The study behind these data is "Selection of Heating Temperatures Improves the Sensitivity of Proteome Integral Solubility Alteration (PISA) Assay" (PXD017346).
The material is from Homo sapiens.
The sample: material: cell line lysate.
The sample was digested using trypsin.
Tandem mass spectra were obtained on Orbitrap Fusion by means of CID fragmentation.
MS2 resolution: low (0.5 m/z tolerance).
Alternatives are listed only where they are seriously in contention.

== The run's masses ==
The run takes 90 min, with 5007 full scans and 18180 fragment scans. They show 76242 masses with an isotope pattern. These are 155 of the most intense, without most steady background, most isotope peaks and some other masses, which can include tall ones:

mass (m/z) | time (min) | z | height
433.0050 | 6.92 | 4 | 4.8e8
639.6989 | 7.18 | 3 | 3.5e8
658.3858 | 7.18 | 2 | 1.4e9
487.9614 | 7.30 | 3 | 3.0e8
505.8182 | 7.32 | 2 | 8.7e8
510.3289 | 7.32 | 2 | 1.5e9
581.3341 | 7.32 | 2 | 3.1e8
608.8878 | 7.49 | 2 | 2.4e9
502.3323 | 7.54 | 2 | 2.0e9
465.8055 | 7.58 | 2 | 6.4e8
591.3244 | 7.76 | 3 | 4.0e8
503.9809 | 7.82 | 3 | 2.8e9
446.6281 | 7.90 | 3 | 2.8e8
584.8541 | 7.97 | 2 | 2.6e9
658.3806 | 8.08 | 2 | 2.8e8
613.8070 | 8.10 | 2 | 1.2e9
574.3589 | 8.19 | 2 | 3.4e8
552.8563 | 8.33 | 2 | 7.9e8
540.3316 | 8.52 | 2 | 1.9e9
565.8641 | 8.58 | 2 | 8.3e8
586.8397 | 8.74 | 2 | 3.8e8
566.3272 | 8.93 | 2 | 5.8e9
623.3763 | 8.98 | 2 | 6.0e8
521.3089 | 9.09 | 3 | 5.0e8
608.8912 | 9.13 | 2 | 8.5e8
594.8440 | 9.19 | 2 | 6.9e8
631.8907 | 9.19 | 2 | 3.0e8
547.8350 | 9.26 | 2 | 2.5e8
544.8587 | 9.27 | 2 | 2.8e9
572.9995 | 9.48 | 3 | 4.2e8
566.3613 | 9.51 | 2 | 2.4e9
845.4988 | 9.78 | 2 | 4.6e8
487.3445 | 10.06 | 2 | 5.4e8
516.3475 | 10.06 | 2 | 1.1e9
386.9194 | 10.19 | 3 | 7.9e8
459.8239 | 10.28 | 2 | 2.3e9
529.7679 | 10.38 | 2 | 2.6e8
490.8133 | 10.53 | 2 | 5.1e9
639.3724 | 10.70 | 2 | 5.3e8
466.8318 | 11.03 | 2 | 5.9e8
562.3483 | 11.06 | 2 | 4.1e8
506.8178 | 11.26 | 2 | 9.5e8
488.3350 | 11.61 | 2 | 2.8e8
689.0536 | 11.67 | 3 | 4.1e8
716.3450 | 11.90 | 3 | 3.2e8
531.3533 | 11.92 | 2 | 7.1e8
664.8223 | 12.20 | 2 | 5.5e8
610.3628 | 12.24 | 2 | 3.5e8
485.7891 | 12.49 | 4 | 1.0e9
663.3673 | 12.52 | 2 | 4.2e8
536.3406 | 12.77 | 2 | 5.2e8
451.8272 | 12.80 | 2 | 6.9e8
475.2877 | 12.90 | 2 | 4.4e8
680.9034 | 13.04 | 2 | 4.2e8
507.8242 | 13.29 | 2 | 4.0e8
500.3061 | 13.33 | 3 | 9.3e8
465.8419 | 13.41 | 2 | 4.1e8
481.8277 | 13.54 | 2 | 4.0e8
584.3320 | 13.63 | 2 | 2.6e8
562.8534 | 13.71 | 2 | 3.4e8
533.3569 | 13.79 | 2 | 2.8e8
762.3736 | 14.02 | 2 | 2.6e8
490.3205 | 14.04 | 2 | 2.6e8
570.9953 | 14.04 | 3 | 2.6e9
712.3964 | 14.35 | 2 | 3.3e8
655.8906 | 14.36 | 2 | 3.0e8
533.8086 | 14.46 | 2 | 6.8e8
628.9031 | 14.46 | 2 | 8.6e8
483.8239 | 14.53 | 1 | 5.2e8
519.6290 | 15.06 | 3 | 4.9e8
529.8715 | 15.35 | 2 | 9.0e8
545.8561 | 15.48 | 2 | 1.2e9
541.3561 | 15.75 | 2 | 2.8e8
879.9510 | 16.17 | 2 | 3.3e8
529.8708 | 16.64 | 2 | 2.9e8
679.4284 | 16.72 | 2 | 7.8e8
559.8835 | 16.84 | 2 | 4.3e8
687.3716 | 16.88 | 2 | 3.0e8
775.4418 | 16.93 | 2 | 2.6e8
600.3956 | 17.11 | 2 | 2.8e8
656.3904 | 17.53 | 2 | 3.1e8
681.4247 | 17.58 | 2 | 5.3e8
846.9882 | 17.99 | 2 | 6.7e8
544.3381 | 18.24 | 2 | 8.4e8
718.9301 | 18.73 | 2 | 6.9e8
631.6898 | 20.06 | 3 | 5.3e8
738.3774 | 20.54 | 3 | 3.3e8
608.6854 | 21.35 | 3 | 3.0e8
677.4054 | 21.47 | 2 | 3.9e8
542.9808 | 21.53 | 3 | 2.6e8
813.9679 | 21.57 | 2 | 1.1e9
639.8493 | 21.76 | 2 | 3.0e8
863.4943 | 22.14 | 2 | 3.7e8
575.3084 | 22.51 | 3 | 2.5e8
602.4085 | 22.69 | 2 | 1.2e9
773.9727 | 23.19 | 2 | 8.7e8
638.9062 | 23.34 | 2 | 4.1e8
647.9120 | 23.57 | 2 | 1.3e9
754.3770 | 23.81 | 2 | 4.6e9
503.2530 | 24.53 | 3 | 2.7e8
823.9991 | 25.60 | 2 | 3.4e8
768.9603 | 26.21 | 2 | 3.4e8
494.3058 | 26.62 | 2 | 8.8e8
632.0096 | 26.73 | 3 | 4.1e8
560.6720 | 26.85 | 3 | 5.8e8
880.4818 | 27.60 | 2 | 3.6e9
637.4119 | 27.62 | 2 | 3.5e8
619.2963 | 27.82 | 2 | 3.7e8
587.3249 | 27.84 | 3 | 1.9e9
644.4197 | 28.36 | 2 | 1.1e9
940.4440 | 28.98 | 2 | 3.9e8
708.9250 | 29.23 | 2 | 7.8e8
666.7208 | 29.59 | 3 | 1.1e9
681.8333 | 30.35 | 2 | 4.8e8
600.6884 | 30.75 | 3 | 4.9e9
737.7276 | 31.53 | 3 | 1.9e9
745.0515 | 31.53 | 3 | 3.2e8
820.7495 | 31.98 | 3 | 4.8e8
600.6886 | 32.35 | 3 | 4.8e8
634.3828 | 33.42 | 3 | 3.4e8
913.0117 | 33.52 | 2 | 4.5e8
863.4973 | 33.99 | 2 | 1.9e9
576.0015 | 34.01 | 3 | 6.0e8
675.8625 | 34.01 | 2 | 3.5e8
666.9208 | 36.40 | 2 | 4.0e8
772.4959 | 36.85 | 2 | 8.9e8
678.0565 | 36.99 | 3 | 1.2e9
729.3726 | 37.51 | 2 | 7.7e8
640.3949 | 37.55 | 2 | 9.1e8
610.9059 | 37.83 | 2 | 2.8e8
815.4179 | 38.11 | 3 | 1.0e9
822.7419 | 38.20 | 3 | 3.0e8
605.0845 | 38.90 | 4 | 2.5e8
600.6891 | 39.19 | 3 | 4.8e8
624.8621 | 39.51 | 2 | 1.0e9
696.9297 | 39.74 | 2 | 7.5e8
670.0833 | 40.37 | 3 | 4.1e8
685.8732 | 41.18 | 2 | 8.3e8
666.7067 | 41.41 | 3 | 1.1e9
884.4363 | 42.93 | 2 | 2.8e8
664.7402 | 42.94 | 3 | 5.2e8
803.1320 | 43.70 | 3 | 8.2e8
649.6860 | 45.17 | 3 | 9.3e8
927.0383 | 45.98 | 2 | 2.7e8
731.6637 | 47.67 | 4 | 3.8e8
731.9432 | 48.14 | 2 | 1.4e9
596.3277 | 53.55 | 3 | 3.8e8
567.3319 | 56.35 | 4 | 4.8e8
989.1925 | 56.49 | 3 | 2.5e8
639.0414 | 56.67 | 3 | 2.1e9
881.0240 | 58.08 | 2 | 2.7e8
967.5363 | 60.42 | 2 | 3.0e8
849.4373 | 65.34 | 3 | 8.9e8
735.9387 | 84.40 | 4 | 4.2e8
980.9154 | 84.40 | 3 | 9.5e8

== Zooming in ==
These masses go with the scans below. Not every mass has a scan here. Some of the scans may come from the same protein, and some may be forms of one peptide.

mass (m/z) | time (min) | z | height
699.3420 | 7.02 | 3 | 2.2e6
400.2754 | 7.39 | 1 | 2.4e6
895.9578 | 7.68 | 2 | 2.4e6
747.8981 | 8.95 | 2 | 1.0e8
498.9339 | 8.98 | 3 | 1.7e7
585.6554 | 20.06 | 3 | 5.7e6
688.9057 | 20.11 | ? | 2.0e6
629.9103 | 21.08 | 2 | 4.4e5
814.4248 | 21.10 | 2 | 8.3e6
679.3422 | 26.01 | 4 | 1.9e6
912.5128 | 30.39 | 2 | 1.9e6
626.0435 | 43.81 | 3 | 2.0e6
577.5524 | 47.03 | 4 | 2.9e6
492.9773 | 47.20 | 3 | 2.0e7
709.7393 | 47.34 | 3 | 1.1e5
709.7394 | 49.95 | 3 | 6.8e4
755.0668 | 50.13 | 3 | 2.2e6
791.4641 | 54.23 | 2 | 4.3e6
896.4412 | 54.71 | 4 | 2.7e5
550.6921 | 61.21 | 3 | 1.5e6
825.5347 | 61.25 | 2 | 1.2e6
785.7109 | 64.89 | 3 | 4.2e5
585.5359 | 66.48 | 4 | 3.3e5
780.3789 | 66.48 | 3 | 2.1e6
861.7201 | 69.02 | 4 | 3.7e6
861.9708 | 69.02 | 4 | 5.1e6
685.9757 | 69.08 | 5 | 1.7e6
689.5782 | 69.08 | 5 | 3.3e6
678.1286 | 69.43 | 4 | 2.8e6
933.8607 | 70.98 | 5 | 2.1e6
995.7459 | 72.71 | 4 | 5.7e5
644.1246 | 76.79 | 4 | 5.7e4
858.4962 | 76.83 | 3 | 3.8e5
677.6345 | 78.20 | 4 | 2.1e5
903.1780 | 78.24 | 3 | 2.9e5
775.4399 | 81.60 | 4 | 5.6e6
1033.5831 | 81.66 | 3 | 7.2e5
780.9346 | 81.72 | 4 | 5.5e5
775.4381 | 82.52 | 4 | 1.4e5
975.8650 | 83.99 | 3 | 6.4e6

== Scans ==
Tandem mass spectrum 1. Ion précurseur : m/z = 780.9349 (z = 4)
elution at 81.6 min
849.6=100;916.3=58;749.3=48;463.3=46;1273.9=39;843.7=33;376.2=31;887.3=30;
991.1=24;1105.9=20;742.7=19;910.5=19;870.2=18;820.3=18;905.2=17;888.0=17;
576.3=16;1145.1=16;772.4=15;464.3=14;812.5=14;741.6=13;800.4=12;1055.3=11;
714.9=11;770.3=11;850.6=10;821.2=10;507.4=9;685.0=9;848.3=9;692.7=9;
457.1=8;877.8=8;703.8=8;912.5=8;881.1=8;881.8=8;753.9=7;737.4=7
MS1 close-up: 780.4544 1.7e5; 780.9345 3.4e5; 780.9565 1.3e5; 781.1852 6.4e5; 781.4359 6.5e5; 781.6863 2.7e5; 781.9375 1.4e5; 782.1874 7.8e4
Best match: [TMT6plex]-QALQELTQNQVVLLDTLEQEISK[TMT6plex], carrying a sodium ion in place of a proton (+21.982 Da) at an undetermined site
Posterior probability: 0.40
Alternative assignments: nothing close
Fragment matches: y2 at 463.3; y1 at 376.2; y12^2 at 820.3; y3 at 576.3; b18^2 at 1145.1; y2 iso1 at 464.3; y11^2 at 770.3; b7^2 at 507.4; b13^2 at 848.3; b6 at 912.5

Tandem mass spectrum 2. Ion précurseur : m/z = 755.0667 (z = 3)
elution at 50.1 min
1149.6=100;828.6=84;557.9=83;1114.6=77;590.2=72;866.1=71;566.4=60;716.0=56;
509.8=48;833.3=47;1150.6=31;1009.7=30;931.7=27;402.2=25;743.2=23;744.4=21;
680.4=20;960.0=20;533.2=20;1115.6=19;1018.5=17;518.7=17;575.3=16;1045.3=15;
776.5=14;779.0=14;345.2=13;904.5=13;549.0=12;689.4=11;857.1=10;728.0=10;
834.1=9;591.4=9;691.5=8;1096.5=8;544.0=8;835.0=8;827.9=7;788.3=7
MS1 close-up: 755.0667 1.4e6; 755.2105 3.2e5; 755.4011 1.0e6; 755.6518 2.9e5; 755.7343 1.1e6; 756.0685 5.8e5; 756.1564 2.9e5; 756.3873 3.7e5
Best match: [TMT6plex]-GWAFGSNSLPIAGSVGMGVAR
Posterior probability: 0.99
Alternative assignments: nothing close
Fragment matches: b9 at 1149.6; b15-H2O^2 at 828.6; y12^2 at 557.9; y12 at 1114.6; y6 at 590.2; b16^2 at 866.1; b12^2 at 716.0; y9 at 833.3; b9 iso1 at 1150.6; b19^2 at 1009.7; b17^2 at 931.7; y4 at 402.2; b11^2 at 680.4; b18^2 at 960.0; y5 at 533.2; y12 iso1 at 1115.6; b8-H2O at 1018.5; b8^2 at 518.7; b9^2 at 575.3; b20^2 at 1045.3; y8 at 776.5; b14-H2O^2 at 779.0; y3 at 345.2; y10 at 904.5; y12-H2O^2 at 549.0; y7 at 689.4; b16-H2O^2 at 857.1; y6 iso1 at 591.4; y12-H2O at 1096.5; b14^2 at 788.3

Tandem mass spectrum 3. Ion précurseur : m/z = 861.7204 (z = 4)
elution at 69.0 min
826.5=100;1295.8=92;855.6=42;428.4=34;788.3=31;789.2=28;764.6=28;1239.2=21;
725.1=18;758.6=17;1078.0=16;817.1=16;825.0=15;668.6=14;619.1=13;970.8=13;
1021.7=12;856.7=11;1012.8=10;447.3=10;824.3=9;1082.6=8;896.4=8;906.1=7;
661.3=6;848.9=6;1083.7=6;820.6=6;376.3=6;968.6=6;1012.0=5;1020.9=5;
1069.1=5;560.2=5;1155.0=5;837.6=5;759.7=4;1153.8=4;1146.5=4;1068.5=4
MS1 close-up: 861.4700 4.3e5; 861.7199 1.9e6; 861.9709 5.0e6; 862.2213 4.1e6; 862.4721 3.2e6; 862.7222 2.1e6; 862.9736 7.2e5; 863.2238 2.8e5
Best match: [TMT6plex]-QRPMFMSEVIQAYETLHANLPPTLAK[TMT6plex]
Posterior probability: 0.99
Alternative assignments: nothing close
Fragment matches: b19^3 at 826.5; y6 at 855.6; y6^2 at 428.4; b18^3 at 788.3; b17^3 at 764.6; b10^2 at 725.1; y5 at 758.6; b16^2 at 1078.0; b9^2 at 668.6; b8^2 at 619.1; b14^2 at 970.8; y6 iso1 at 856.7; y2 at 447.3; b12^2 at 824.3; y8 at 1082.6; b13^2 at 906.1; y4 at 661.3; y8 iso1 at 1083.7; y1 at 376.3; y7 at 968.6; b15-H2O^2 at 1012.0; b15^2 at 1020.9; y3 at 560.2; y6-H2O at 837.6; y5 iso1 at 759.7; y9 at 1153.8; b16-H2O^2 at 1068.5

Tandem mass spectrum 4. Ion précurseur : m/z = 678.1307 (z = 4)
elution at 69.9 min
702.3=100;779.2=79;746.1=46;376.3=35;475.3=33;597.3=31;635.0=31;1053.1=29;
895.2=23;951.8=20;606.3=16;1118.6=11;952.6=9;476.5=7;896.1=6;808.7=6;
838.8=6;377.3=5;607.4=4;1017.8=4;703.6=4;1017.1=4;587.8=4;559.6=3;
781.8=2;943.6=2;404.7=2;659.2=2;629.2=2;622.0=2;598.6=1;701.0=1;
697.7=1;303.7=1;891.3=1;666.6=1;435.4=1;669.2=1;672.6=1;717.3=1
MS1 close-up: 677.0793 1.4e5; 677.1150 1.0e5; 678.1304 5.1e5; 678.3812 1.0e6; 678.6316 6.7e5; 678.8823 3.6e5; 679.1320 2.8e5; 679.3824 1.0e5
Best match: [TMT6plex]-IRQELPFM[Oxidation]ATENIIMAMVK[TMT6plex]
Posterior probability: 0.99
Alternative assignments: nothing close
Fragment matches: y1 at 376.3; y2 at 475.3; b13^2 at 895.2; b14^2 at 951.8; y3 at 606.3; b17^2 at 1118.6; y2 iso1 at 476.5; y5 at 808.7; b12^2 at 838.8; y1 iso1 at 377.3; y3 iso1 at 607.4; b15^2 at 1017.1

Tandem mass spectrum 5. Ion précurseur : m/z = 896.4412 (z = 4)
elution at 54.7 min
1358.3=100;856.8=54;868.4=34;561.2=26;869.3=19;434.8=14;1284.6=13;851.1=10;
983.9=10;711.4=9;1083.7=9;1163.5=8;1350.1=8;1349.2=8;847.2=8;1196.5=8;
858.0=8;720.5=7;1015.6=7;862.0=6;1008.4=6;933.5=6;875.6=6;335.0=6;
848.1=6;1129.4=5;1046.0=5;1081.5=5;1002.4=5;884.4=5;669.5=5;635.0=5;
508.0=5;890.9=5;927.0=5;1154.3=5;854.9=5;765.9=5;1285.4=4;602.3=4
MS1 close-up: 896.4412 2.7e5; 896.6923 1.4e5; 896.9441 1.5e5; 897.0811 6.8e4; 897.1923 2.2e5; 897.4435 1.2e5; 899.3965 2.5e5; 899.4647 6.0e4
Best match: [TMT6plex]-GEVIPEHEFATGPVC[Carbamidomethyl]LDDENEFPPIILC[Carbamidomethyl]R
Posterior probability: 0.90
Alternative assignments: nothing close
Fragment matches: b22^2 at 1358.3; y14-H2O^2 or b21^3 at 856.8; y7 at 868.4; y4 at 561.2; y7 iso1 at 869.3; y7^2 at 434.8; b21^2 at 1284.6; b16^2 at 983.9; b11-H2O^2 at 711.4; b19^2 at 1163.5; b22-H2O^2 at 1349.2; b14^2 at 847.2; b11^2 at 720.5; y8 at 1015.6; y2 at 335.0; b15^2 at 927.0

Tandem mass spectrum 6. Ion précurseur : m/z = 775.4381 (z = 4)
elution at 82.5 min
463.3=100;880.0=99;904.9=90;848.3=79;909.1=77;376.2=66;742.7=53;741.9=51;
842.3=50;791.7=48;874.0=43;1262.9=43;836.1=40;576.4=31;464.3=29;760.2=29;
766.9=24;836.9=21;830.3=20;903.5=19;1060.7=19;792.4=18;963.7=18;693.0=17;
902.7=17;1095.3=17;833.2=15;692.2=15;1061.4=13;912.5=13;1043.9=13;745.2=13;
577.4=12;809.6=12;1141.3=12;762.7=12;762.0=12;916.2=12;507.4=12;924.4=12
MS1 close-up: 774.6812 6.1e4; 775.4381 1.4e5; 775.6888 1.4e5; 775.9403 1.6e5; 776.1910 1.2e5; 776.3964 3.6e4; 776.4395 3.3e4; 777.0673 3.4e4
Best match: [TMT6plex]-QALQELTQNQVVLLDTLEQEISK[TMT6plex]
Posterior probability: 0.90
Alternative assignments: nothing close
Fragment matches: y2 at 463.3; b14^2 at 904.9; b13^2 at 848.3; y1 at 376.2; b11^2 at 741.9; b12^2 at 791.7; y3 at 576.4; y2 iso1 at 464.3; b6 at 912.5; y16^2 at 1043.9; y3 iso1 at 577.4; b7^2 at 507.4

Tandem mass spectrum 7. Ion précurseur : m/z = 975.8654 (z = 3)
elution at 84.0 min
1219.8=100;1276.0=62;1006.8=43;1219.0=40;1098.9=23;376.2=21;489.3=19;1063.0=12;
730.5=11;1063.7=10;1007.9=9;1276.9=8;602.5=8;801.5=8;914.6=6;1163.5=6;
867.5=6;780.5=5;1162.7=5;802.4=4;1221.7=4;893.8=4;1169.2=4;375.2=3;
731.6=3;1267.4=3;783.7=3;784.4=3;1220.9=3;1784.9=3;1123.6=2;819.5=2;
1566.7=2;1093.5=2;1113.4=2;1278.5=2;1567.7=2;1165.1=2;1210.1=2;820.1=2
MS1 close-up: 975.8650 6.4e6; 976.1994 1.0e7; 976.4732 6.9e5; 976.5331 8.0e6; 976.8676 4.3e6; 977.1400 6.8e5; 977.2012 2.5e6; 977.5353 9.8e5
Best match: [TMT6plex]-ASFSSASPEQMDVAFQVLAQLIK[TMT6plex]
Posterior probability: 0.99
Alternative assignments: nothing close
Fragment matches: b22^2 at 1276.0; b17^2 at 1006.8; b21^2 at 1219.0; b19^2 at 1098.9; y1 at 376.2; y2 at 489.3; b18^2 at 1063.0; y4 at 730.5; y3 at 602.5; y5 at 801.5; y6 at 914.6; b7 at 867.5; b6 at 780.5; b20^2 at 1162.7; y5 iso1 at 802.4; b10 at 1221.7; y4 iso1 at 731.6; b15 at 1784.9; y8-H2O at 1123.6; b14^2 at 819.5; b13 at 1566.7; b9 at 1093.5; b13 iso1 at 1567.7; b21-H2O^2 at 1210.1

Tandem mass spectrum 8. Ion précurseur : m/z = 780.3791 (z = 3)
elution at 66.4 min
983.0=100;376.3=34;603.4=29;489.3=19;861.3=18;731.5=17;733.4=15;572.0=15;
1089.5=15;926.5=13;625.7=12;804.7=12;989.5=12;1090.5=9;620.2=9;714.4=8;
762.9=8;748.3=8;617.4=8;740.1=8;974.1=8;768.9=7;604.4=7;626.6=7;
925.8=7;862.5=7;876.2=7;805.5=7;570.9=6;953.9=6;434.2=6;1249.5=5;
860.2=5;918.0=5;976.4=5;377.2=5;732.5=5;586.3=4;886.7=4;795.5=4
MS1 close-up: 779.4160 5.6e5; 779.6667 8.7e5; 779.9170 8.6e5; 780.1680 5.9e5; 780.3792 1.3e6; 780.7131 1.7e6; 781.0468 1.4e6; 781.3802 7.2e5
Best match: C[Carbamidomethyl]C[Carbamidomethyl]LWIQDLC[Carbamidomethyl]MDLQNLK[TMT6plex]
Posterior probability: 0.99
Alternative assignments: nothing close
Fragment matches: y1 at 376.3; y3 at 603.4; y2 at 489.3; b6 at 861.3; y4 at 731.5; b5 at 733.4; b8 at 1089.5; y8^2 or b9^2 at 625.7; b12^2 at 804.7; b8 iso1 at 1090.5; b4 at 620.2; y4-NH3 at 714.4; b11^2 at 748.3; y10^2 at 740.1; y3 iso1 at 604.4; b14^2 at 925.8; b3 at 434.2; b9 at 1249.5; b7 at 976.4; y1 iso1 at 377.2; y4 iso1 at 732.5; y3-NH3 at 586.3

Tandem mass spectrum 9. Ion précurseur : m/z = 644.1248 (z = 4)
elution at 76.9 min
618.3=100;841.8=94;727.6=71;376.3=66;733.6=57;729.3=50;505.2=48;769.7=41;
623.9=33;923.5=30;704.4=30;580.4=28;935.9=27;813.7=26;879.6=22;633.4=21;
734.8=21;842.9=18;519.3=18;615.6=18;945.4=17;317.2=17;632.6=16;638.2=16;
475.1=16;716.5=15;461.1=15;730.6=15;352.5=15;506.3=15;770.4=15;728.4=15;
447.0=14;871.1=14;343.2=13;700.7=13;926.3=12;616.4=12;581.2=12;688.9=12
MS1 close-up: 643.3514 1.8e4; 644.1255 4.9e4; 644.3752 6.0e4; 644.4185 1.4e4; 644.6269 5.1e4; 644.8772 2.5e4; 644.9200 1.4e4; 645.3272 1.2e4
Best match: [TMT6plex]-AWELYGSPNALVLLIAQEK[TMT6plex]
Posterior probability: 0.90
Alternative assignments: nothing close
Fragment matches: y14^2 at 841.8; y1 at 376.3; b4 at 729.3; y2 at 505.2; y12^2 at 769.7; y15^2 at 923.5; y4 at 704.4; b15^2 at 935.9; y3 at 633.4; y3^2 at 317.2; b11^2 at 716.5; y2 iso1 at 506.3

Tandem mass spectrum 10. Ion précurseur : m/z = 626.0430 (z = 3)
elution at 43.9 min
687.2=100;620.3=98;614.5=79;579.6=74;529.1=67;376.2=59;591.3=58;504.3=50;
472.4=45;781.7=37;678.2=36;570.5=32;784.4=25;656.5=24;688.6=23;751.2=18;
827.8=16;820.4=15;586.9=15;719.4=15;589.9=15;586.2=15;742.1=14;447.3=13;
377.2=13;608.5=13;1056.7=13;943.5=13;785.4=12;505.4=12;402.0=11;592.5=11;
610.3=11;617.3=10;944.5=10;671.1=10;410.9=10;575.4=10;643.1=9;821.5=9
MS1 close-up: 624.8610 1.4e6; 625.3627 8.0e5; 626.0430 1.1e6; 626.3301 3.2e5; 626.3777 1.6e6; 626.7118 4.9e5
Best match: [TMT6plex]-VTELSALLTQSQK[TMT6plex]
Posterior probability: 0.99
Alternative assignments: nothing close
Fragment matches: b11^2 at 687.2; parent-H2O^3 at 620.3; b9^2 at 579.6; b8^2 at 529.1; y1 at 376.2; y3 at 591.3; y2 at 504.3; b7^2 at 472.4; b9-H2O^2 at 570.5; b12^2 at 751.2; y5 at 820.4; y4 at 719.4; b12-H2O^2 at 742.1; y1 iso1 at 377.2; b8 at 1056.7; b7 at 943.5; y2 iso1 at 505.4; y3 iso1 at 592.5; y5^2 at 410.9; y5 iso1 at 821.5

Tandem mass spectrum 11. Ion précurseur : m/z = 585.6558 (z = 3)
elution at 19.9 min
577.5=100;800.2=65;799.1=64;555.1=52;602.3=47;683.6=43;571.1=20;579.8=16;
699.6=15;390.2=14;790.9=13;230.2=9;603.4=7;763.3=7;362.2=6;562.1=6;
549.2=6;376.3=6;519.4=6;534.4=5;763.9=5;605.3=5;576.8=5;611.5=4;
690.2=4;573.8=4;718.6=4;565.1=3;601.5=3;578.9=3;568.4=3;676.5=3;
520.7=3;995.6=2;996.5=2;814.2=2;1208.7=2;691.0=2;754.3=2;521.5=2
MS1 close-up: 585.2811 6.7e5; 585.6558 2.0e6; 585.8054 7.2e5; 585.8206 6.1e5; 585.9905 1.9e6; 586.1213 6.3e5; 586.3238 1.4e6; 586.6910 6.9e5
Best match: none found

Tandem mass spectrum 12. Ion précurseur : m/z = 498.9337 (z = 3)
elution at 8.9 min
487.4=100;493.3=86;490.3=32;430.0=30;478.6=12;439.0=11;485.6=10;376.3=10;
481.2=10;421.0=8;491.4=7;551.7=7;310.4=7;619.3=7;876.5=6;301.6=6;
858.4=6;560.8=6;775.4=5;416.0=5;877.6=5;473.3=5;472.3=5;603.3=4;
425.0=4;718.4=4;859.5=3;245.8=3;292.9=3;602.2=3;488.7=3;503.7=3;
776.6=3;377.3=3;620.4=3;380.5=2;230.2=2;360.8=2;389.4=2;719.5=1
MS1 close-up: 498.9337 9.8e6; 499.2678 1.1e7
Best match: [TMT6plex]-IEMDGTENK[TMT6plex]
Posterior probability: 0.99
Alternative assignments: nothing close
Fragment matches: parent-H2O^3 at 493.3; y2 at 490.3; b6-H2O^2 at 430.0; b6^2 at 439.0; y1 at 376.3; y2 iso1 at 491.4; y3 at 619.3; b6 at 876.5; b6-H2O at 858.4; b5 at 775.4; y2-NH3 at 473.3; b3 at 603.3; b4 at 718.4; b6-H2O iso1 at 859.5; y2^2 at 245.8; b5 iso1 at 776.6; y1 iso1 at 377.3; y3 iso1 at 620.4; b4 iso1 at 719.5

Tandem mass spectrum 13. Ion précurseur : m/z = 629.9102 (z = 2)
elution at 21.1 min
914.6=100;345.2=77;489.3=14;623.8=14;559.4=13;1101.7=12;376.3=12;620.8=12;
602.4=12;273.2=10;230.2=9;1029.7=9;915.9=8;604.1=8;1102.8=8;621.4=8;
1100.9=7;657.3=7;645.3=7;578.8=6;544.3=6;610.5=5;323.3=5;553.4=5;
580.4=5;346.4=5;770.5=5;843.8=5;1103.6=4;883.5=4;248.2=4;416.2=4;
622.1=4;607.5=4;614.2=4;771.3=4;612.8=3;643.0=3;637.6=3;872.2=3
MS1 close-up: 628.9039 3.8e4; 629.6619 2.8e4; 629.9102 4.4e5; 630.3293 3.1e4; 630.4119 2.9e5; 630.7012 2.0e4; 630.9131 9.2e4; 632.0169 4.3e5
Best match: [TMT6plex]-N[Deamidated]AQIILK[TMT6plex]
Posterior probability: 0.95
Alternative assignments: nothing close
Fragment matches: y6 at 914.6; b1 at 345.2; y2 at 489.3; y1 at 376.3; parent-H2O^2 at 620.8; y3 at 602.4; b4 at 657.3; b3 at 544.3; b5 at 770.5; b6 at 883.5; b2 at 416.2

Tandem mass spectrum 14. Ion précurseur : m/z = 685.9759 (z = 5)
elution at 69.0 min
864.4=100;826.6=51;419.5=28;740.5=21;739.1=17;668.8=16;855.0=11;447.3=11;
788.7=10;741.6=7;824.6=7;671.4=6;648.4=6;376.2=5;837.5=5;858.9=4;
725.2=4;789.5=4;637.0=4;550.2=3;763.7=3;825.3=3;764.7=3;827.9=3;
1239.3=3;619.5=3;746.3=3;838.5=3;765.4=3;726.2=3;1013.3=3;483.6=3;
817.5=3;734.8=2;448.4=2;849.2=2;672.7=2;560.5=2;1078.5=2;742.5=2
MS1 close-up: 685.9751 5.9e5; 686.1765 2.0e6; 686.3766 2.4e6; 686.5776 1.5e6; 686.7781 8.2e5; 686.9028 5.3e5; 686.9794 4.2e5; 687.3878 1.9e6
Compared with scan 3, the neutral mass is about 18.01 Da lighter. The peaks in common include scan 3's b9^2, b12^2, b19^3, y1, y2 and y3. Shifted by that mass, divided by the ion's charge: scan 3's y5 to 740.5, y6 to 837.5, y6^2 to 419.5.
Best match: [TMT6plex]-QRPMFMSEVIQAYETLHANLPPT[Dehydrated]LAK[TMT6plex]
Posterior probability: 0.85
Alternative assignments: nothing close
Fragment matches: b19^3 at 826.6; y6^2 at 419.5; y5 at 740.5; b9^2 at 668.8; y2 at 447.3; y5 iso1 at 741.6; b12^2 at 824.6; y1 at 376.2; y6 at 837.5; y10^2 at 637.0; y6 iso1 at 838.5; y2 iso1 at 448.4; y3 at 560.5

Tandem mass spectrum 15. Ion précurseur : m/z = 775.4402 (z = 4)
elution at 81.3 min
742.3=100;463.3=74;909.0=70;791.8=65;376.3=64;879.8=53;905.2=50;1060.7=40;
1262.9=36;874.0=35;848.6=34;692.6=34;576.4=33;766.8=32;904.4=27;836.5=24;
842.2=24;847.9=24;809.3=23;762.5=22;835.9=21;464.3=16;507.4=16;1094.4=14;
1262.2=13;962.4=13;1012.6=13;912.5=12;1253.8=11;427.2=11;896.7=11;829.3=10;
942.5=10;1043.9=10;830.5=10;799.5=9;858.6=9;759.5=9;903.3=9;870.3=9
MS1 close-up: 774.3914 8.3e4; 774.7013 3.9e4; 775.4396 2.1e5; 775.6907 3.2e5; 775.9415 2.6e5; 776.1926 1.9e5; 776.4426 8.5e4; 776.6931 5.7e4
The same precursor as scan 6. The peaks in common include scan 6's b7^2, b11^2, b12^2, b13^2, y1, y2, y3 and y16^2.
Best match: [TMT6plex]-QALQELTQNQVVLLDTLEQEISK[TMT6plex]
Posterior probability: 0.90
Alternative assignments: nothing close
Fragment matches: b11^2 at 742.3; y2 at 463.3; b12^2 at 791.8; y1 at 376.3; y3 at 576.4; b14^2 at 904.4; b13^2 at 847.9; y12^2 at 809.3; y2 iso1 at 464.3; b7^2 at 507.4; y17^2 at 1094.4; b20^2 at 1262.2; y6 or b15^2 at 962.4; b16^2 at 1012.6; b6 at 912.5; y16^2 at 1043.9; b5 at 799.5; y13^2 at 858.6; y11^2 at 759.5

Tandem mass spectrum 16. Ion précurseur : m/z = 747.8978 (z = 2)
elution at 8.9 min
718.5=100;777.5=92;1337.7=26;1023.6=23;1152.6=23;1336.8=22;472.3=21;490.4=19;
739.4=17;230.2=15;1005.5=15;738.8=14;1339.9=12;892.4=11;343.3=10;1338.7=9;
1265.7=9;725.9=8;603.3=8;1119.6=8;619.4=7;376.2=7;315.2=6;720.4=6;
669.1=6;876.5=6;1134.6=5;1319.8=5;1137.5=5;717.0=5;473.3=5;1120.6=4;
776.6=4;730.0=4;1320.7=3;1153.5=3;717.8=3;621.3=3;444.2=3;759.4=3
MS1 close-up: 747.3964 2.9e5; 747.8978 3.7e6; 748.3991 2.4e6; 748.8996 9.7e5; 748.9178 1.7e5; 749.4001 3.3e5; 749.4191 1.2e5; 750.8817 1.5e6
Same neutral mass as scan 12, at another charge and at about the same time. Shared peaks include that scan's b3, b4, b6, y1, y2 and y3.
Best match: [TMT6plex]-IEMDGTENK[TMT6plex]
Posterior probability: 0.99
Alternative assignments: nothing close
Fragment matches: b4 at 718.5; y5 at 777.5; y7 at 1023.6; y8 at 1152.6; b2 at 472.3; y2 at 490.4; b7 at 1005.5; parent-H2O^2 at 738.8; y6 at 892.4; b1 at 343.3; b3 at 603.3; b8 at 1119.6; y3 at 619.4; y1 at 376.2; a1 at 315.2; y4 at 720.4; b6 at 876.5; y8-H2O at 1134.6; b8 iso1 at 1120.6; y8 iso1 at 1153.5; a2 at 444.2; y5-H2O at 759.4

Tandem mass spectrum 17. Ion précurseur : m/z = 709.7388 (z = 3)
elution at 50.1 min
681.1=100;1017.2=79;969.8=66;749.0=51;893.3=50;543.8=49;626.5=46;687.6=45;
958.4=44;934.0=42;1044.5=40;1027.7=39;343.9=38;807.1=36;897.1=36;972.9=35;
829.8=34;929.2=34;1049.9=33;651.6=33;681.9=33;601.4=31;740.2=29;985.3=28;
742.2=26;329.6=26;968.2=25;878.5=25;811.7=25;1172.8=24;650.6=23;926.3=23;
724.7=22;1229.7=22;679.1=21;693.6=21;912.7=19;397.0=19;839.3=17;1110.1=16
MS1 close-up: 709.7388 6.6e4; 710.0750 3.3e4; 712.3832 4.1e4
Best match: [TMT6plex]-K[TMT6plex]VVIGMDVAASEFFR
Posterior probability: 0.50
Alternative assignments: nothing close
Fragment matches: b6^2 at 543.8; b2^2 at 343.9; b12^2 at 829.8; b7^2 at 601.4; b14-H2O^2 at 968.2; y10 at 1172.8; y8 at 926.3; y11 at 1229.7

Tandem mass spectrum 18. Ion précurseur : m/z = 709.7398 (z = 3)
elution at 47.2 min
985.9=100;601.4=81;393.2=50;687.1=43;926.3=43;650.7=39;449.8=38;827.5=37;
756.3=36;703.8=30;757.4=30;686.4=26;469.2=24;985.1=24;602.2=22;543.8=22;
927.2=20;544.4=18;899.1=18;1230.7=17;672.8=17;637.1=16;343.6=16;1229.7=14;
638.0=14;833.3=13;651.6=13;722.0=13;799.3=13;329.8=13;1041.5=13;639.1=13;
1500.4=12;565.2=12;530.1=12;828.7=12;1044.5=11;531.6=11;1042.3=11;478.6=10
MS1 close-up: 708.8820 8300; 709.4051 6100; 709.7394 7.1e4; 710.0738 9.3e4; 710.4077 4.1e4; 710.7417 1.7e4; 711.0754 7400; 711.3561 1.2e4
Best match: [TMT6plex]-K[TMT6plex]VVIGMDVAASEFFR
Posterior probability: 0.99
Alternative assignments: nothing close
Fragment matches: b7^2 at 601.4; b3^2 at 393.2; y8 at 926.3; b8^2 at 650.7; b4^2 at 449.8; y7 at 827.5; y6 at 756.3; parent-H2O^3 at 703.8; b2 or b9^2 at 686.4; y3 at 469.2; b6^2 at 543.8; y8 iso1 at 927.2; b2^2 or y5^2 at 343.6; y11 at 1229.7; y9 at 1041.5; y7 iso1 at 828.7; b5^2 at 478.6

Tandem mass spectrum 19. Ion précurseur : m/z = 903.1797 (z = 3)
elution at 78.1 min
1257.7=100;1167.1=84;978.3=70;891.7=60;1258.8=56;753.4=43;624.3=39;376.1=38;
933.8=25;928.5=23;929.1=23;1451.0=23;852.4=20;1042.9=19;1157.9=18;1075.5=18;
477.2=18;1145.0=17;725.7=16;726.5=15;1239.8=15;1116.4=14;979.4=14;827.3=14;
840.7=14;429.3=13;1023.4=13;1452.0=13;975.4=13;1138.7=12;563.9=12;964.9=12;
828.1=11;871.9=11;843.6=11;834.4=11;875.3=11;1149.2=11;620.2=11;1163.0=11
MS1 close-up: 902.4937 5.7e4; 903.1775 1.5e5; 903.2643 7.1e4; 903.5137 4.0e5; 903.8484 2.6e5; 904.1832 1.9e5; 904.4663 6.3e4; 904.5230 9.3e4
Best match: [TMT6plex]-LMISAGQLTLPMEAGLVEFTK[TMT6plex]
Posterior probability: 0.90
Alternative assignments: nothing close
Fragment matches: b10 at 1257.7; b20^2 at 1167.1; b17^2 at 978.3; b10 iso1 at 1258.8; y4 at 753.4; y3 at 624.3; y1 at 376.1; b16^2 at 928.5; y11 at 1451.0; y5 at 852.4; b18^2 at 1042.9; y2 at 477.2; y11^2 at 725.7; b10-H2O at 1239.8; y11 iso1 at 1452.0; b15^2 at 871.9; b14^2 at 843.6; y5-H2O or b14-H2O^2 at 834.4

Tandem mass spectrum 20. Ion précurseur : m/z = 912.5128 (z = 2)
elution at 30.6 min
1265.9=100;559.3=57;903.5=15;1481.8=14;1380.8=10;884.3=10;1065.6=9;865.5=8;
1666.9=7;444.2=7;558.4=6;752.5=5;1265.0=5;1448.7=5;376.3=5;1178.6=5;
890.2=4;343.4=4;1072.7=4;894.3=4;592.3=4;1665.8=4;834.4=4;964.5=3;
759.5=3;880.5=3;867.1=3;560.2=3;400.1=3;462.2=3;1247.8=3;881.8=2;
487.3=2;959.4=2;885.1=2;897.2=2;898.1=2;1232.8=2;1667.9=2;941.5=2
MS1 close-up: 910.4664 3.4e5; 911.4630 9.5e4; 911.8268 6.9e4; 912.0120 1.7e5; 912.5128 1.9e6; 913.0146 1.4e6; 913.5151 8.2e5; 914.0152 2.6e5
Best match: [TMT6plex]-ITN[Deamidated]SLTVLC[Carbamidomethyl]SEK[TMT6plex]
Posterior probability: 0.95
Alternative assignments: nothing close
Fragment matches: y9 at 1265.9; b3 at 559.3; parent-H2O^2 at 903.5; y11 at 1481.8; y10 at 1380.8; y7 at 1065.6; y5 at 865.5; b2 at 444.2; y4 at 752.5; b11 at 1448.7; y1 at 376.3; y8 at 1178.6; b1 at 343.4; b8 at 1072.7; y3 at 592.3; y6 at 964.5; b5 at 759.5; b3 iso1 at 560.2; y9-H2O at 1247.8; y2-H2O at 487.3; b9 at 1232.8; b7-H2O at 941.5

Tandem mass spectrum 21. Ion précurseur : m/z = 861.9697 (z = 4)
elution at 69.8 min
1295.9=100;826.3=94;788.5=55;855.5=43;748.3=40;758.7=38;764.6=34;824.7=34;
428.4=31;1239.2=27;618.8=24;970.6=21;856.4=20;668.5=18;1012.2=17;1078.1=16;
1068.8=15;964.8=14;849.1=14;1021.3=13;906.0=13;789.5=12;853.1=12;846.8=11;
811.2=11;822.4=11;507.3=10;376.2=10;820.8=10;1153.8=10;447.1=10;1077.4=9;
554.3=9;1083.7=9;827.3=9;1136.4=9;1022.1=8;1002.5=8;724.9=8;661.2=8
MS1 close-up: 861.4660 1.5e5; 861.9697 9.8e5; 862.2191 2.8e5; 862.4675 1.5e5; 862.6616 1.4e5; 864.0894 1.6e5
Best match: [TMT6plex]-QRPMFMSEVIQAYETLHANLPPTLAK[TMT6plex] via the M+1 peak
Posterior probability: 0.50
Alternative assignments: [TMT6plex]-QRPMFMSEVIQAYETLHAN[Deamidated]LPPTLAK[TMT6plex], probability 0.30; [TMT6plex]-QRPMFMSEVIQ[Deamidated]AYETLHANLPPTLAK[TMT6plex], probability 0.05
Fragment matches under the best match: b19^3 at 826.3; y6 at 855.5; y5 at 758.7; b17^3 at 764.6; b12^2 at 824.7; y6^2 at 428.4; b8^2 at 618.8; b14^2 at 970.6; y6 iso1 at 856.4; b9^2 at 668.5; b15-H2O^2 at 1012.2; b15^2 at 1021.3; b13^2 at 906.0; y1 at 376.2; y9 at 1153.8; y2 at 447.1; b16^2 at 1077.4; b7^2 at 554.3; b6-H2O at 1002.5; b10^2 at 724.9; y4 at 661.2

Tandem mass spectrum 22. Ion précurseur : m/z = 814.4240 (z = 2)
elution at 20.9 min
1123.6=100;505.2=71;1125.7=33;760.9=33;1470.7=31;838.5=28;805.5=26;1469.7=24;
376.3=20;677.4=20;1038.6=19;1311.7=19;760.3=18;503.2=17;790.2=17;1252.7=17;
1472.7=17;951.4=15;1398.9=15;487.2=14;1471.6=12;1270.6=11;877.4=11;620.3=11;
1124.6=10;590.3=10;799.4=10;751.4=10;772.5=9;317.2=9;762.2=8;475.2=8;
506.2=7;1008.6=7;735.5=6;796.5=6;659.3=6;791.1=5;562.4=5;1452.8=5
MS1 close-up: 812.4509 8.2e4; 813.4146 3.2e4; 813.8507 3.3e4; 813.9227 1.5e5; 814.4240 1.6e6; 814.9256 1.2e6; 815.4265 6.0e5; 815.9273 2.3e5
Best match: [TMT6plex]-SWSSLSMDEK[TMT6plex]
Posterior probability: 0.99
Alternative assignments: nothing close
Fragment matches: b8 at 1123.6; y2 at 505.2; y8 at 1125.7; y5 at 838.5; parent-H2O^2 at 805.5; y1 at 376.3; b4 at 677.4; y7 at 1038.6; y9 at 1311.7; b2 at 503.2; b9 at 1252.7; y6 at 951.4; y2-H2O at 487.2; b6 at 877.4; y3 at 620.3; b8 iso1 at 1124.6; b3 at 590.3; y4 at 751.4; b5-H2O at 772.5; b1 at 317.2; a2 at 475.2; y2 iso1 at 506.2; b7 at 1008.6; b4-H2O at 659.3; a3 at 562.4

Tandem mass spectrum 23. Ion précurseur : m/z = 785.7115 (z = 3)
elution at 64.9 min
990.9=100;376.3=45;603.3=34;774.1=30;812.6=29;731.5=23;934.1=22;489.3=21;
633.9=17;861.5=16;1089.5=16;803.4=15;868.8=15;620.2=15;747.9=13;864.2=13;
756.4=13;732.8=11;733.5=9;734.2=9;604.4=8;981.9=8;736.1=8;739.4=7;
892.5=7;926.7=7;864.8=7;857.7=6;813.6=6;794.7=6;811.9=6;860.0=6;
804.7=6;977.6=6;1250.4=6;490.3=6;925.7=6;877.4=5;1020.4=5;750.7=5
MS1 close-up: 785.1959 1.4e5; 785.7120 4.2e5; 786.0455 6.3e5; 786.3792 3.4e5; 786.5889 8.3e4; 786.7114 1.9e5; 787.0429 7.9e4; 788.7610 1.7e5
Relative to scan 8, the neutral mass is about 16.00 Da heavier. Shared peaks include that scan's b4, b6, b8, y1, y2, y3 and y4. Moved by the same mass, divided by the ion's charge: scan 8's b11^2 to 756.4, b14^2 to 934.1, y10^2 to 747.9.
Best match: C[Carbamidomethyl]C[Carbamidomethyl]LWIQDLC[Carbamidomethyl]M[Oxidation]DLQNLK[TMT6plex]
Posterior probability: 0.99
Alternative assignments: nothing close
Fragment matches: b15^2 at 990.9; y1 at 376.3; y3 at 603.3; y4 at 731.5; b14^2 at 934.1; y2 at 489.3; y8^2 at 633.9; b6 at 861.5; b8 at 1089.5; y11-NH3^2 or y11-H2O^2 at 803.4; y12^2 at 868.8; b4 at 620.2; y10^2 at 747.9; b11^2 at 756.4; y3 iso1 at 604.4; y11^2 at 811.9; y2 iso1 at 490.3

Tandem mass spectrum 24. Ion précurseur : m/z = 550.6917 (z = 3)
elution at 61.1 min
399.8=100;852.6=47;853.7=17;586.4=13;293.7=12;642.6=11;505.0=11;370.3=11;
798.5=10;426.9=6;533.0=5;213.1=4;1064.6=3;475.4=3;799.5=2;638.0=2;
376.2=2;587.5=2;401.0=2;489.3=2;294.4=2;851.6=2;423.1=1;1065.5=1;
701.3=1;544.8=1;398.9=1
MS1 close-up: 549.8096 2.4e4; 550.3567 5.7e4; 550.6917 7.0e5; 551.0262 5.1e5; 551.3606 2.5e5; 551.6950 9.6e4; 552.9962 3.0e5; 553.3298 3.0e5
Best match: [TMT6plex]-VLSLPLPDPLK[TMT6plex]
Posterior probability: 0.99
Alternative assignments: nothing close
Fragment matches: y5^2 at 399.8; b6 at 852.6; b6 iso1 at 853.7; y3 at 586.4; y3^2 at 293.7; y7^2 at 505.0; b5^2 at 370.3; y5 at 798.5; b6^2 at 426.9; b8^2 at 533.0; b8 at 1064.6; b7^2 at 475.4; y5 iso1 at 799.5; b10^2 at 638.0; y1 at 376.2; y3 iso1 at 587.5; y2 at 489.3; b8 iso1 at 1065.5

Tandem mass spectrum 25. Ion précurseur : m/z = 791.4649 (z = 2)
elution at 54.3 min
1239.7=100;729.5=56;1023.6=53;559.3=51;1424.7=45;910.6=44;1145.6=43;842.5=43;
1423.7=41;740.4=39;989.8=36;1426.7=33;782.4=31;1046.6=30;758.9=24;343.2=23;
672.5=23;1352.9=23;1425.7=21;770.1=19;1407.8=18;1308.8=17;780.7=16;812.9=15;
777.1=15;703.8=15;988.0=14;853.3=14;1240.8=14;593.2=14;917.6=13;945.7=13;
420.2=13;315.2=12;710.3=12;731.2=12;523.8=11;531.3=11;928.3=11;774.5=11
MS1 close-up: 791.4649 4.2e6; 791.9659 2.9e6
Best match: [TMT6plex]-ISELGIFGVYVR
Posterior probability: 0.99
Alternative assignments: nothing close
Fragment matches: y11 at 1239.7; b5 at 729.5; y9 at 1023.6; b3 at 559.3; y8 at 910.6; b9 at 1145.6; b6 at 842.5; y6 at 740.4; parent-H2O^2 at 782.4; b8 at 1046.6; b1 at 343.2; b4 at 672.5; b11 at 1407.8; b10 at 1308.8; y11 iso1 at 1240.8; y5 at 593.2; y3-NH3 at 420.2; a1 at 315.2; a3 at 531.3

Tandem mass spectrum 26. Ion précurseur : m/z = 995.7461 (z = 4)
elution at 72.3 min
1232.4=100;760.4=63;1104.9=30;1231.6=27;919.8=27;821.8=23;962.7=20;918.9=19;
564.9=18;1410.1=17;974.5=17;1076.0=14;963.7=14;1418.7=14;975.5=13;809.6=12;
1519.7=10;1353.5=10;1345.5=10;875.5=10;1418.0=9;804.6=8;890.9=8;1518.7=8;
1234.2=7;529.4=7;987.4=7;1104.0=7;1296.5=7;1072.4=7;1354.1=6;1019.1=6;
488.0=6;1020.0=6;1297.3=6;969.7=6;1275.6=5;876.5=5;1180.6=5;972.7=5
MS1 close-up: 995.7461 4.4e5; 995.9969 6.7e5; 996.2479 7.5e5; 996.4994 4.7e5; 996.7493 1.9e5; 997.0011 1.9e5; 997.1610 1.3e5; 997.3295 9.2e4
Best match: [TMT6plex]-LQFWAVTAENEPSAGLLSGYPFQC[Carbamidomethyl]LGFTPEHQR
Posterior probability: 0.90
Alternative assignments: nothing close
Fragment matches: y20^3 or y12^2 at 760.4; y22^2 or b21^2 at 1231.6; y22^3 at 821.8; y16^2 at 962.7; y15^2 at 918.9; b6 at 974.5; y18^2 at 1076.0; b6 iso1 at 975.5; y12 at 1519.7; y24^2 at 1353.5; b5 at 875.5; y25^2 at 1418.0; b4 at 804.6; b11 at 1518.7; y19^2 at 1104.0; b18^2 at 1072.4; y17^2 at 1019.1; b9 at 1275.6; b5 iso1 at 876.5; b16^2 at 972.7

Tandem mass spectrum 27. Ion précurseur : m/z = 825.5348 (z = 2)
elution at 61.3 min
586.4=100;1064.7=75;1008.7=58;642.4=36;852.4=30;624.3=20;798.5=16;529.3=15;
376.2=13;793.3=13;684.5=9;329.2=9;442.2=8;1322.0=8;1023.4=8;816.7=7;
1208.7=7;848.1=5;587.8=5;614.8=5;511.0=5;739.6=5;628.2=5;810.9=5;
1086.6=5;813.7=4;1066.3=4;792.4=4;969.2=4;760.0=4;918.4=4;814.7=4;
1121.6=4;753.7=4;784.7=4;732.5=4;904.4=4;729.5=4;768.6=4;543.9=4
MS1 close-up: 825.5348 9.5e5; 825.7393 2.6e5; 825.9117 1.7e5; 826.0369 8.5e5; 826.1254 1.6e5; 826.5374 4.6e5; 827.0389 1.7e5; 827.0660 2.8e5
The same neutral mass as scan 24, at another charge and at about the same time. The peaks in common include scan 24's b6, b8, y1, y3 and y5.
Best match: [TMT6plex]-VLSLPLPDPLK[TMT6plex]
Posterior probability: 0.99
Alternative assignments: nothing close
Fragment matches: y3 at 586.4; b8 at 1064.7; y7 at 1008.7; b4 at 642.4; b6 at 852.4; b4-H2O at 624.3; y5 at 798.5; b3 at 529.3; y1 at 376.2; y4-NH3 at 684.5; b1 at 329.2; b2 at 442.2; parent-H2O^2 at 816.7; y9 at 1208.7; b5 at 739.6; y8 at 1121.6

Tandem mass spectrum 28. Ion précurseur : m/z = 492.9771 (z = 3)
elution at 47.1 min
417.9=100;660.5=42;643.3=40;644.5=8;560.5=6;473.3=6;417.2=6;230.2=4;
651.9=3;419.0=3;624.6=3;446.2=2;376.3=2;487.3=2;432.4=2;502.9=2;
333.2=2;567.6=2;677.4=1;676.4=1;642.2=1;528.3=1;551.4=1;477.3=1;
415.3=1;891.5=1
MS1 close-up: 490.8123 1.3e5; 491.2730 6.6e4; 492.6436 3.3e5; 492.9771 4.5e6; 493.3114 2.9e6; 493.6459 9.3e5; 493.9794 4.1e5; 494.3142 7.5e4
Best match: unknown

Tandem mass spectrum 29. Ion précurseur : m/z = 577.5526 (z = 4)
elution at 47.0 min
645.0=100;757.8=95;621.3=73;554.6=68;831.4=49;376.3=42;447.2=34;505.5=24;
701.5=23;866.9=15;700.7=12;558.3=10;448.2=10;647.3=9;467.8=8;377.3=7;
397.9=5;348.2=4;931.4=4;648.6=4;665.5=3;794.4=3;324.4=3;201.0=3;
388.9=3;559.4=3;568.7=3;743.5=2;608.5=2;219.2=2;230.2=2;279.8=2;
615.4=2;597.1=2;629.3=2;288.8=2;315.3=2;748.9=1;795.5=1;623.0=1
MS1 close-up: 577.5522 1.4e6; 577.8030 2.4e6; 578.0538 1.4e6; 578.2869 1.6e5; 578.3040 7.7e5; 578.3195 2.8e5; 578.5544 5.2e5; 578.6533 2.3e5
Best match: [TMT6plex]-EC[Carbamidomethyl]HSMLDINALFAEAK[TMT6plex]
Posterior probability: 0.99
Alternative assignments: nothing close
Fragment matches: b11^2 at 757.8; b12^2 at 831.4; y1 at 376.3; y2 at 447.2; b13^2 at 866.9; b10^2 at 700.7; y3-H2O at 558.3; y2 iso1 at 448.2; y4 at 647.3; y1 iso1 at 377.3; y5^2 at 397.9; b14^2 at 931.4; b9^2 at 665.5; y5 at 794.4; y4^2 at 324.4; b4 at 743.5; y5 iso1 at 795.5

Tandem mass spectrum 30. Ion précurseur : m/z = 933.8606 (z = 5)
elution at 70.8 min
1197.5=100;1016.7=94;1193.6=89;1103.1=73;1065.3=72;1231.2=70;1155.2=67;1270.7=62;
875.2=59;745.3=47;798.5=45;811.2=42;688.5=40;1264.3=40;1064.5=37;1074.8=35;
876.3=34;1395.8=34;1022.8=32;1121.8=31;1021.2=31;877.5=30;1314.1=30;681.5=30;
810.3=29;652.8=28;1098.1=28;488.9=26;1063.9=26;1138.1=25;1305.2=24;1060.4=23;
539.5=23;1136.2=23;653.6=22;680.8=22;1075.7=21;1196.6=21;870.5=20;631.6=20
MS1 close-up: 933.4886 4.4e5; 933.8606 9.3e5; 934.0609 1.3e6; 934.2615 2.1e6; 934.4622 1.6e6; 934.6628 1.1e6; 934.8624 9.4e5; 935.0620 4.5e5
Best match: [TMT6plex]-TYGNVLVLDGVIQC[Carbamidomethyl]TERDEFSYQEMIANLPLC[Carbamidomethyl]SHPNPR
Posterior probability: 0.90
Alternative assignments: nothing close
Fragment matches: y15^2 at 875.2; y12^2 at 688.5; b17^2 at 1074.8; b21^2 at 1314.1; y14^2 at 810.3; y11^2 at 652.8; b7^2 at 488.9; y18^2 at 1063.9; y9-NH3 at 1060.4; y9^2 at 539.5; b19^2 at 1196.6; b10^2 at 631.6

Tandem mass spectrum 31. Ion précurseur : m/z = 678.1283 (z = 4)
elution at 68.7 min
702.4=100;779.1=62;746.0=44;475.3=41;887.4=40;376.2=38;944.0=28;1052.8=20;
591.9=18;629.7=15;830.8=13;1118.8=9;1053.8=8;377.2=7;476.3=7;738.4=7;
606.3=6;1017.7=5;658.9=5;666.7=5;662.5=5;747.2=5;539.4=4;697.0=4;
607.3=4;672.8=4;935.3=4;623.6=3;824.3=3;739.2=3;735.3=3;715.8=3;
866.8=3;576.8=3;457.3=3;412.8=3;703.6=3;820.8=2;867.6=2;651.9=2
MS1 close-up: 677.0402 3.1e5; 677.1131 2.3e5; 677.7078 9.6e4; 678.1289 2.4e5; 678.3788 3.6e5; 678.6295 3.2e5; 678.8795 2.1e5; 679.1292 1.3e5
The same precursor as scan 4. A modification may sit on another residue here, which would move the fragments between the two sites. Shared peaks include that scan's y1, y2 and y3.
Best match: [TMT6plex]-IRQELPFMATENIIM[Oxidation]AMVK[TMT6plex]
Posterior probability: 0.90
Alternative assignments: nothing close
Fragment matches: y2 at 475.3; b13^2 at 887.4; y1 at 376.2; b14^2 at 944.0; b16^2 at 1052.8; b12^2 at 830.8; y1 iso1 at 377.2; y2 iso1 at 476.3; b4-H2O at 738.4; y3 at 606.3; b4-H2O iso1 at 739.2; y2-H2O at 457.3; y5^2 at 412.8

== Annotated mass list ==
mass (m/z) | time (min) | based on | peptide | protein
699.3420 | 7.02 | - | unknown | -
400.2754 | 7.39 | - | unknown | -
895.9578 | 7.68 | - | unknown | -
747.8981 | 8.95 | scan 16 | [TMT6plex]-IEMDGTENK[TMT6plex] | ENO1
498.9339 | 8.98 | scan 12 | [TMT6plex]-IEMDGTENK[TMT6plex] | ENO1
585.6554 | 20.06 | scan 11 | unknown | -
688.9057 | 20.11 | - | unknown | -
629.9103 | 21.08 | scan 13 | [TMT6plex]-N[Deamidated]AQIILK[TMT6plex] | ITGA2
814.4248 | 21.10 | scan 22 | [TMT6plex]-SWSSLSMDEK[TMT6plex] | COX4I1
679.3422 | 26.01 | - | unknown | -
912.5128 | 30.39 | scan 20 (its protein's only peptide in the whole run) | [TMT6plex]-ITN[Deamidated]SLTVLC[Carbamidomethyl]SEK[TMT6plex] | EIF3J (rests on one peptide)
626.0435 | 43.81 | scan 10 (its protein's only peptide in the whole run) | [TMT6plex]-VTELSALLTQSQK[TMT6plex] | CEP250 (rests on one peptide)
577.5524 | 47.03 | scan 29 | [TMT6plex]-EC[Carbamidomethyl]HSMLDINALFAEAK[TMT6plex] | BLOC1S6
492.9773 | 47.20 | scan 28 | unknown | -
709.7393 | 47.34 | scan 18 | [TMT6plex]-K[TMT6plex]VVIGMDVAASEFFR | ENO1
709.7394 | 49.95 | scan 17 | [TMT6plex]-K[TMT6plex]VVIGMDVAASEFFR (uncertain) | ENO1, if the peptide is right
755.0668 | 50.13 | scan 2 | [TMT6plex]-GWAFGSNSLPIAGSVGMGVAR | SAMD4B
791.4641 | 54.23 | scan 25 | [TMT6plex]-ISELGIFGVYVR | GSS
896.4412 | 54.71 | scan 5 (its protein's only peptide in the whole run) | [TMT6plex]-GEVIPEHEFATGPVC[Carbamidomethyl]LDDENEFPPIILC[Carbamidomethyl]R | WIPI1 (rests on one peptide)
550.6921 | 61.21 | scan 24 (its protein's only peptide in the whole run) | [TMT6plex]-VLSLPLPDPLK[TMT6plex] | PCMTD2 (rests on one peptide)
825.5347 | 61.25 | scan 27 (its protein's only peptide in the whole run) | [TMT6plex]-VLSLPLPDPLK[TMT6plex] | PCMTD2 (rests on one peptide)
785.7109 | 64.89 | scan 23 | C[Carbamidomethyl]C[Carbamidomethyl]LWIQDLC[Carbamidomethyl]M[Oxidation]DLQNLK[TMT6plex] | ADSL
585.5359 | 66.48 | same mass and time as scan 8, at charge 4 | C[Carbamidomethyl]C[Carbamidomethyl]LWIQDLC[Carbamidomethyl]MDLQNLK[TMT6plex] | ADSL
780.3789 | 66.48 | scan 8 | C[Carbamidomethyl]C[Carbamidomethyl]LWIQDLC[Carbamidomethyl]MDLQNLK[TMT6plex] | ADSL
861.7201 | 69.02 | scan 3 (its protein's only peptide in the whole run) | [TMT6plex]-QRPMFMSEVIQAYETLHANLPPTLAK[TMT6plex] | SYMPK (rests on one peptide)
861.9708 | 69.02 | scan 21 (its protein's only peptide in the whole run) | [TMT6plex]-QRPMFMSEVIQAYETLHANLPPTLAK[TMT6plex] via the M+1 peak (modification uncertain) | SYMPK (rests on one peptide)
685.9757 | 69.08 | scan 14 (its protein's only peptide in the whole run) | [TMT6plex]-QRPMFMSEVIQAYETLHANLPPT[Dehydrated]LAK[TMT6plex] | SYMPK (rests on one peptide)
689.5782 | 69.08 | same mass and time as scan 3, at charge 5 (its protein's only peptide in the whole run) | [TMT6plex]-QRPMFMSEVIQAYETLHANLPPTLAK[TMT6plex] | SYMPK (rests on one peptide)
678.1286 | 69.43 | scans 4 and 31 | [TMT6plex]-IRQELPFM[Oxidation]ATENIIMAMVK[TMT6plex] | ADSL
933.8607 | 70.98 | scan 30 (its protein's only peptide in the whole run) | [TMT6plex]-TYGNVLVLDGVIQC[Carbamidomethyl]TERDEFSYQEMIANLPLC[Carbamidomethyl]SHPNPR | SRM (rests on one peptide)
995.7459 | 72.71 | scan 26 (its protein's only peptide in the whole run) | [TMT6plex]-LQFWAVTAENEPSAGLLSGYPFQC[Carbamidomethyl]LGFTPEHQR | GBA1 (rests on one peptide)
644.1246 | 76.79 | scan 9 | [TMT6plex]-AWELYGSPNALVLLIAQEK[TMT6plex] | GSS
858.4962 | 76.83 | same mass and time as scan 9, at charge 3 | [TMT6plex]-AWELYGSPNALVLLIAQEK[TMT6plex] | GSS
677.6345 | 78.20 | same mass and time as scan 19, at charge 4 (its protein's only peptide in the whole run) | [TMT6plex]-LMISAGQLTLPMEAGLVEFTK[TMT6plex] | LPCAT2 (rests on one peptide)
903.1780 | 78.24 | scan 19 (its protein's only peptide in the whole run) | [TMT6plex]-LMISAGQLTLPMEAGLVEFTK[TMT6plex] | LPCAT2 (rests on one peptide)
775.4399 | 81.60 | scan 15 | [TMT6plex]-QALQELTQNQVVLLDTLEQEISK[TMT6plex] | BLOC1S6
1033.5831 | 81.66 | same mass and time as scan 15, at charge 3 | [TMT6plex]-QALQELTQNQVVLLDTLEQEISK[TMT6plex] | BLOC1S6
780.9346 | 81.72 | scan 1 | [TMT6plex]-QALQELTQNQVVLLDTLEQEISK[TMT6plex] and a sodium ion in place of a proton (+21.982 Da), position not fixed by the fragments (only a guess) | BLOC1S6, if the peptide is right
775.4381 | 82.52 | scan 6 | [TMT6plex]-QALQELTQNQVVLLDTLEQEISK[TMT6plex] | BLOC1S6
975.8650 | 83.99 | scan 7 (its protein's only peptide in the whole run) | [TMT6plex]-ASFSSASPEQMDVAFQVLAQLIK[TMT6plex] | AADAT (rests on one peptide)

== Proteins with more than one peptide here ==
- Scans 4, 8, 23 and 31: 2 peptides of Adenylosuccinate lyase (ADSL, P30566). These scans cover residues 172-187 and 373-391 of its 484 residues.
- Scans 6, 15 and 29: 2 peptides of Biogenesis of lysosome-related organelles complex 1 subunit 6 (BLOC1S6, Q9UL45). These scans cover residues 69-91 and 94-109 of its 172 residues. Scan 1 may belong here too.
- Scans 9 and 25: 2 peptides of Glutathione synthetase (GSS, P48637). These scans cover residues 195-213 and 423-434 of its 474 residues.
- Scans 12, 16 and 18: 2 peptides of Alpha-enolase (ENO1, P06733). These scans cover residues 95-103 and 239-253 of its 434 residues. Scan 17 may belong here too.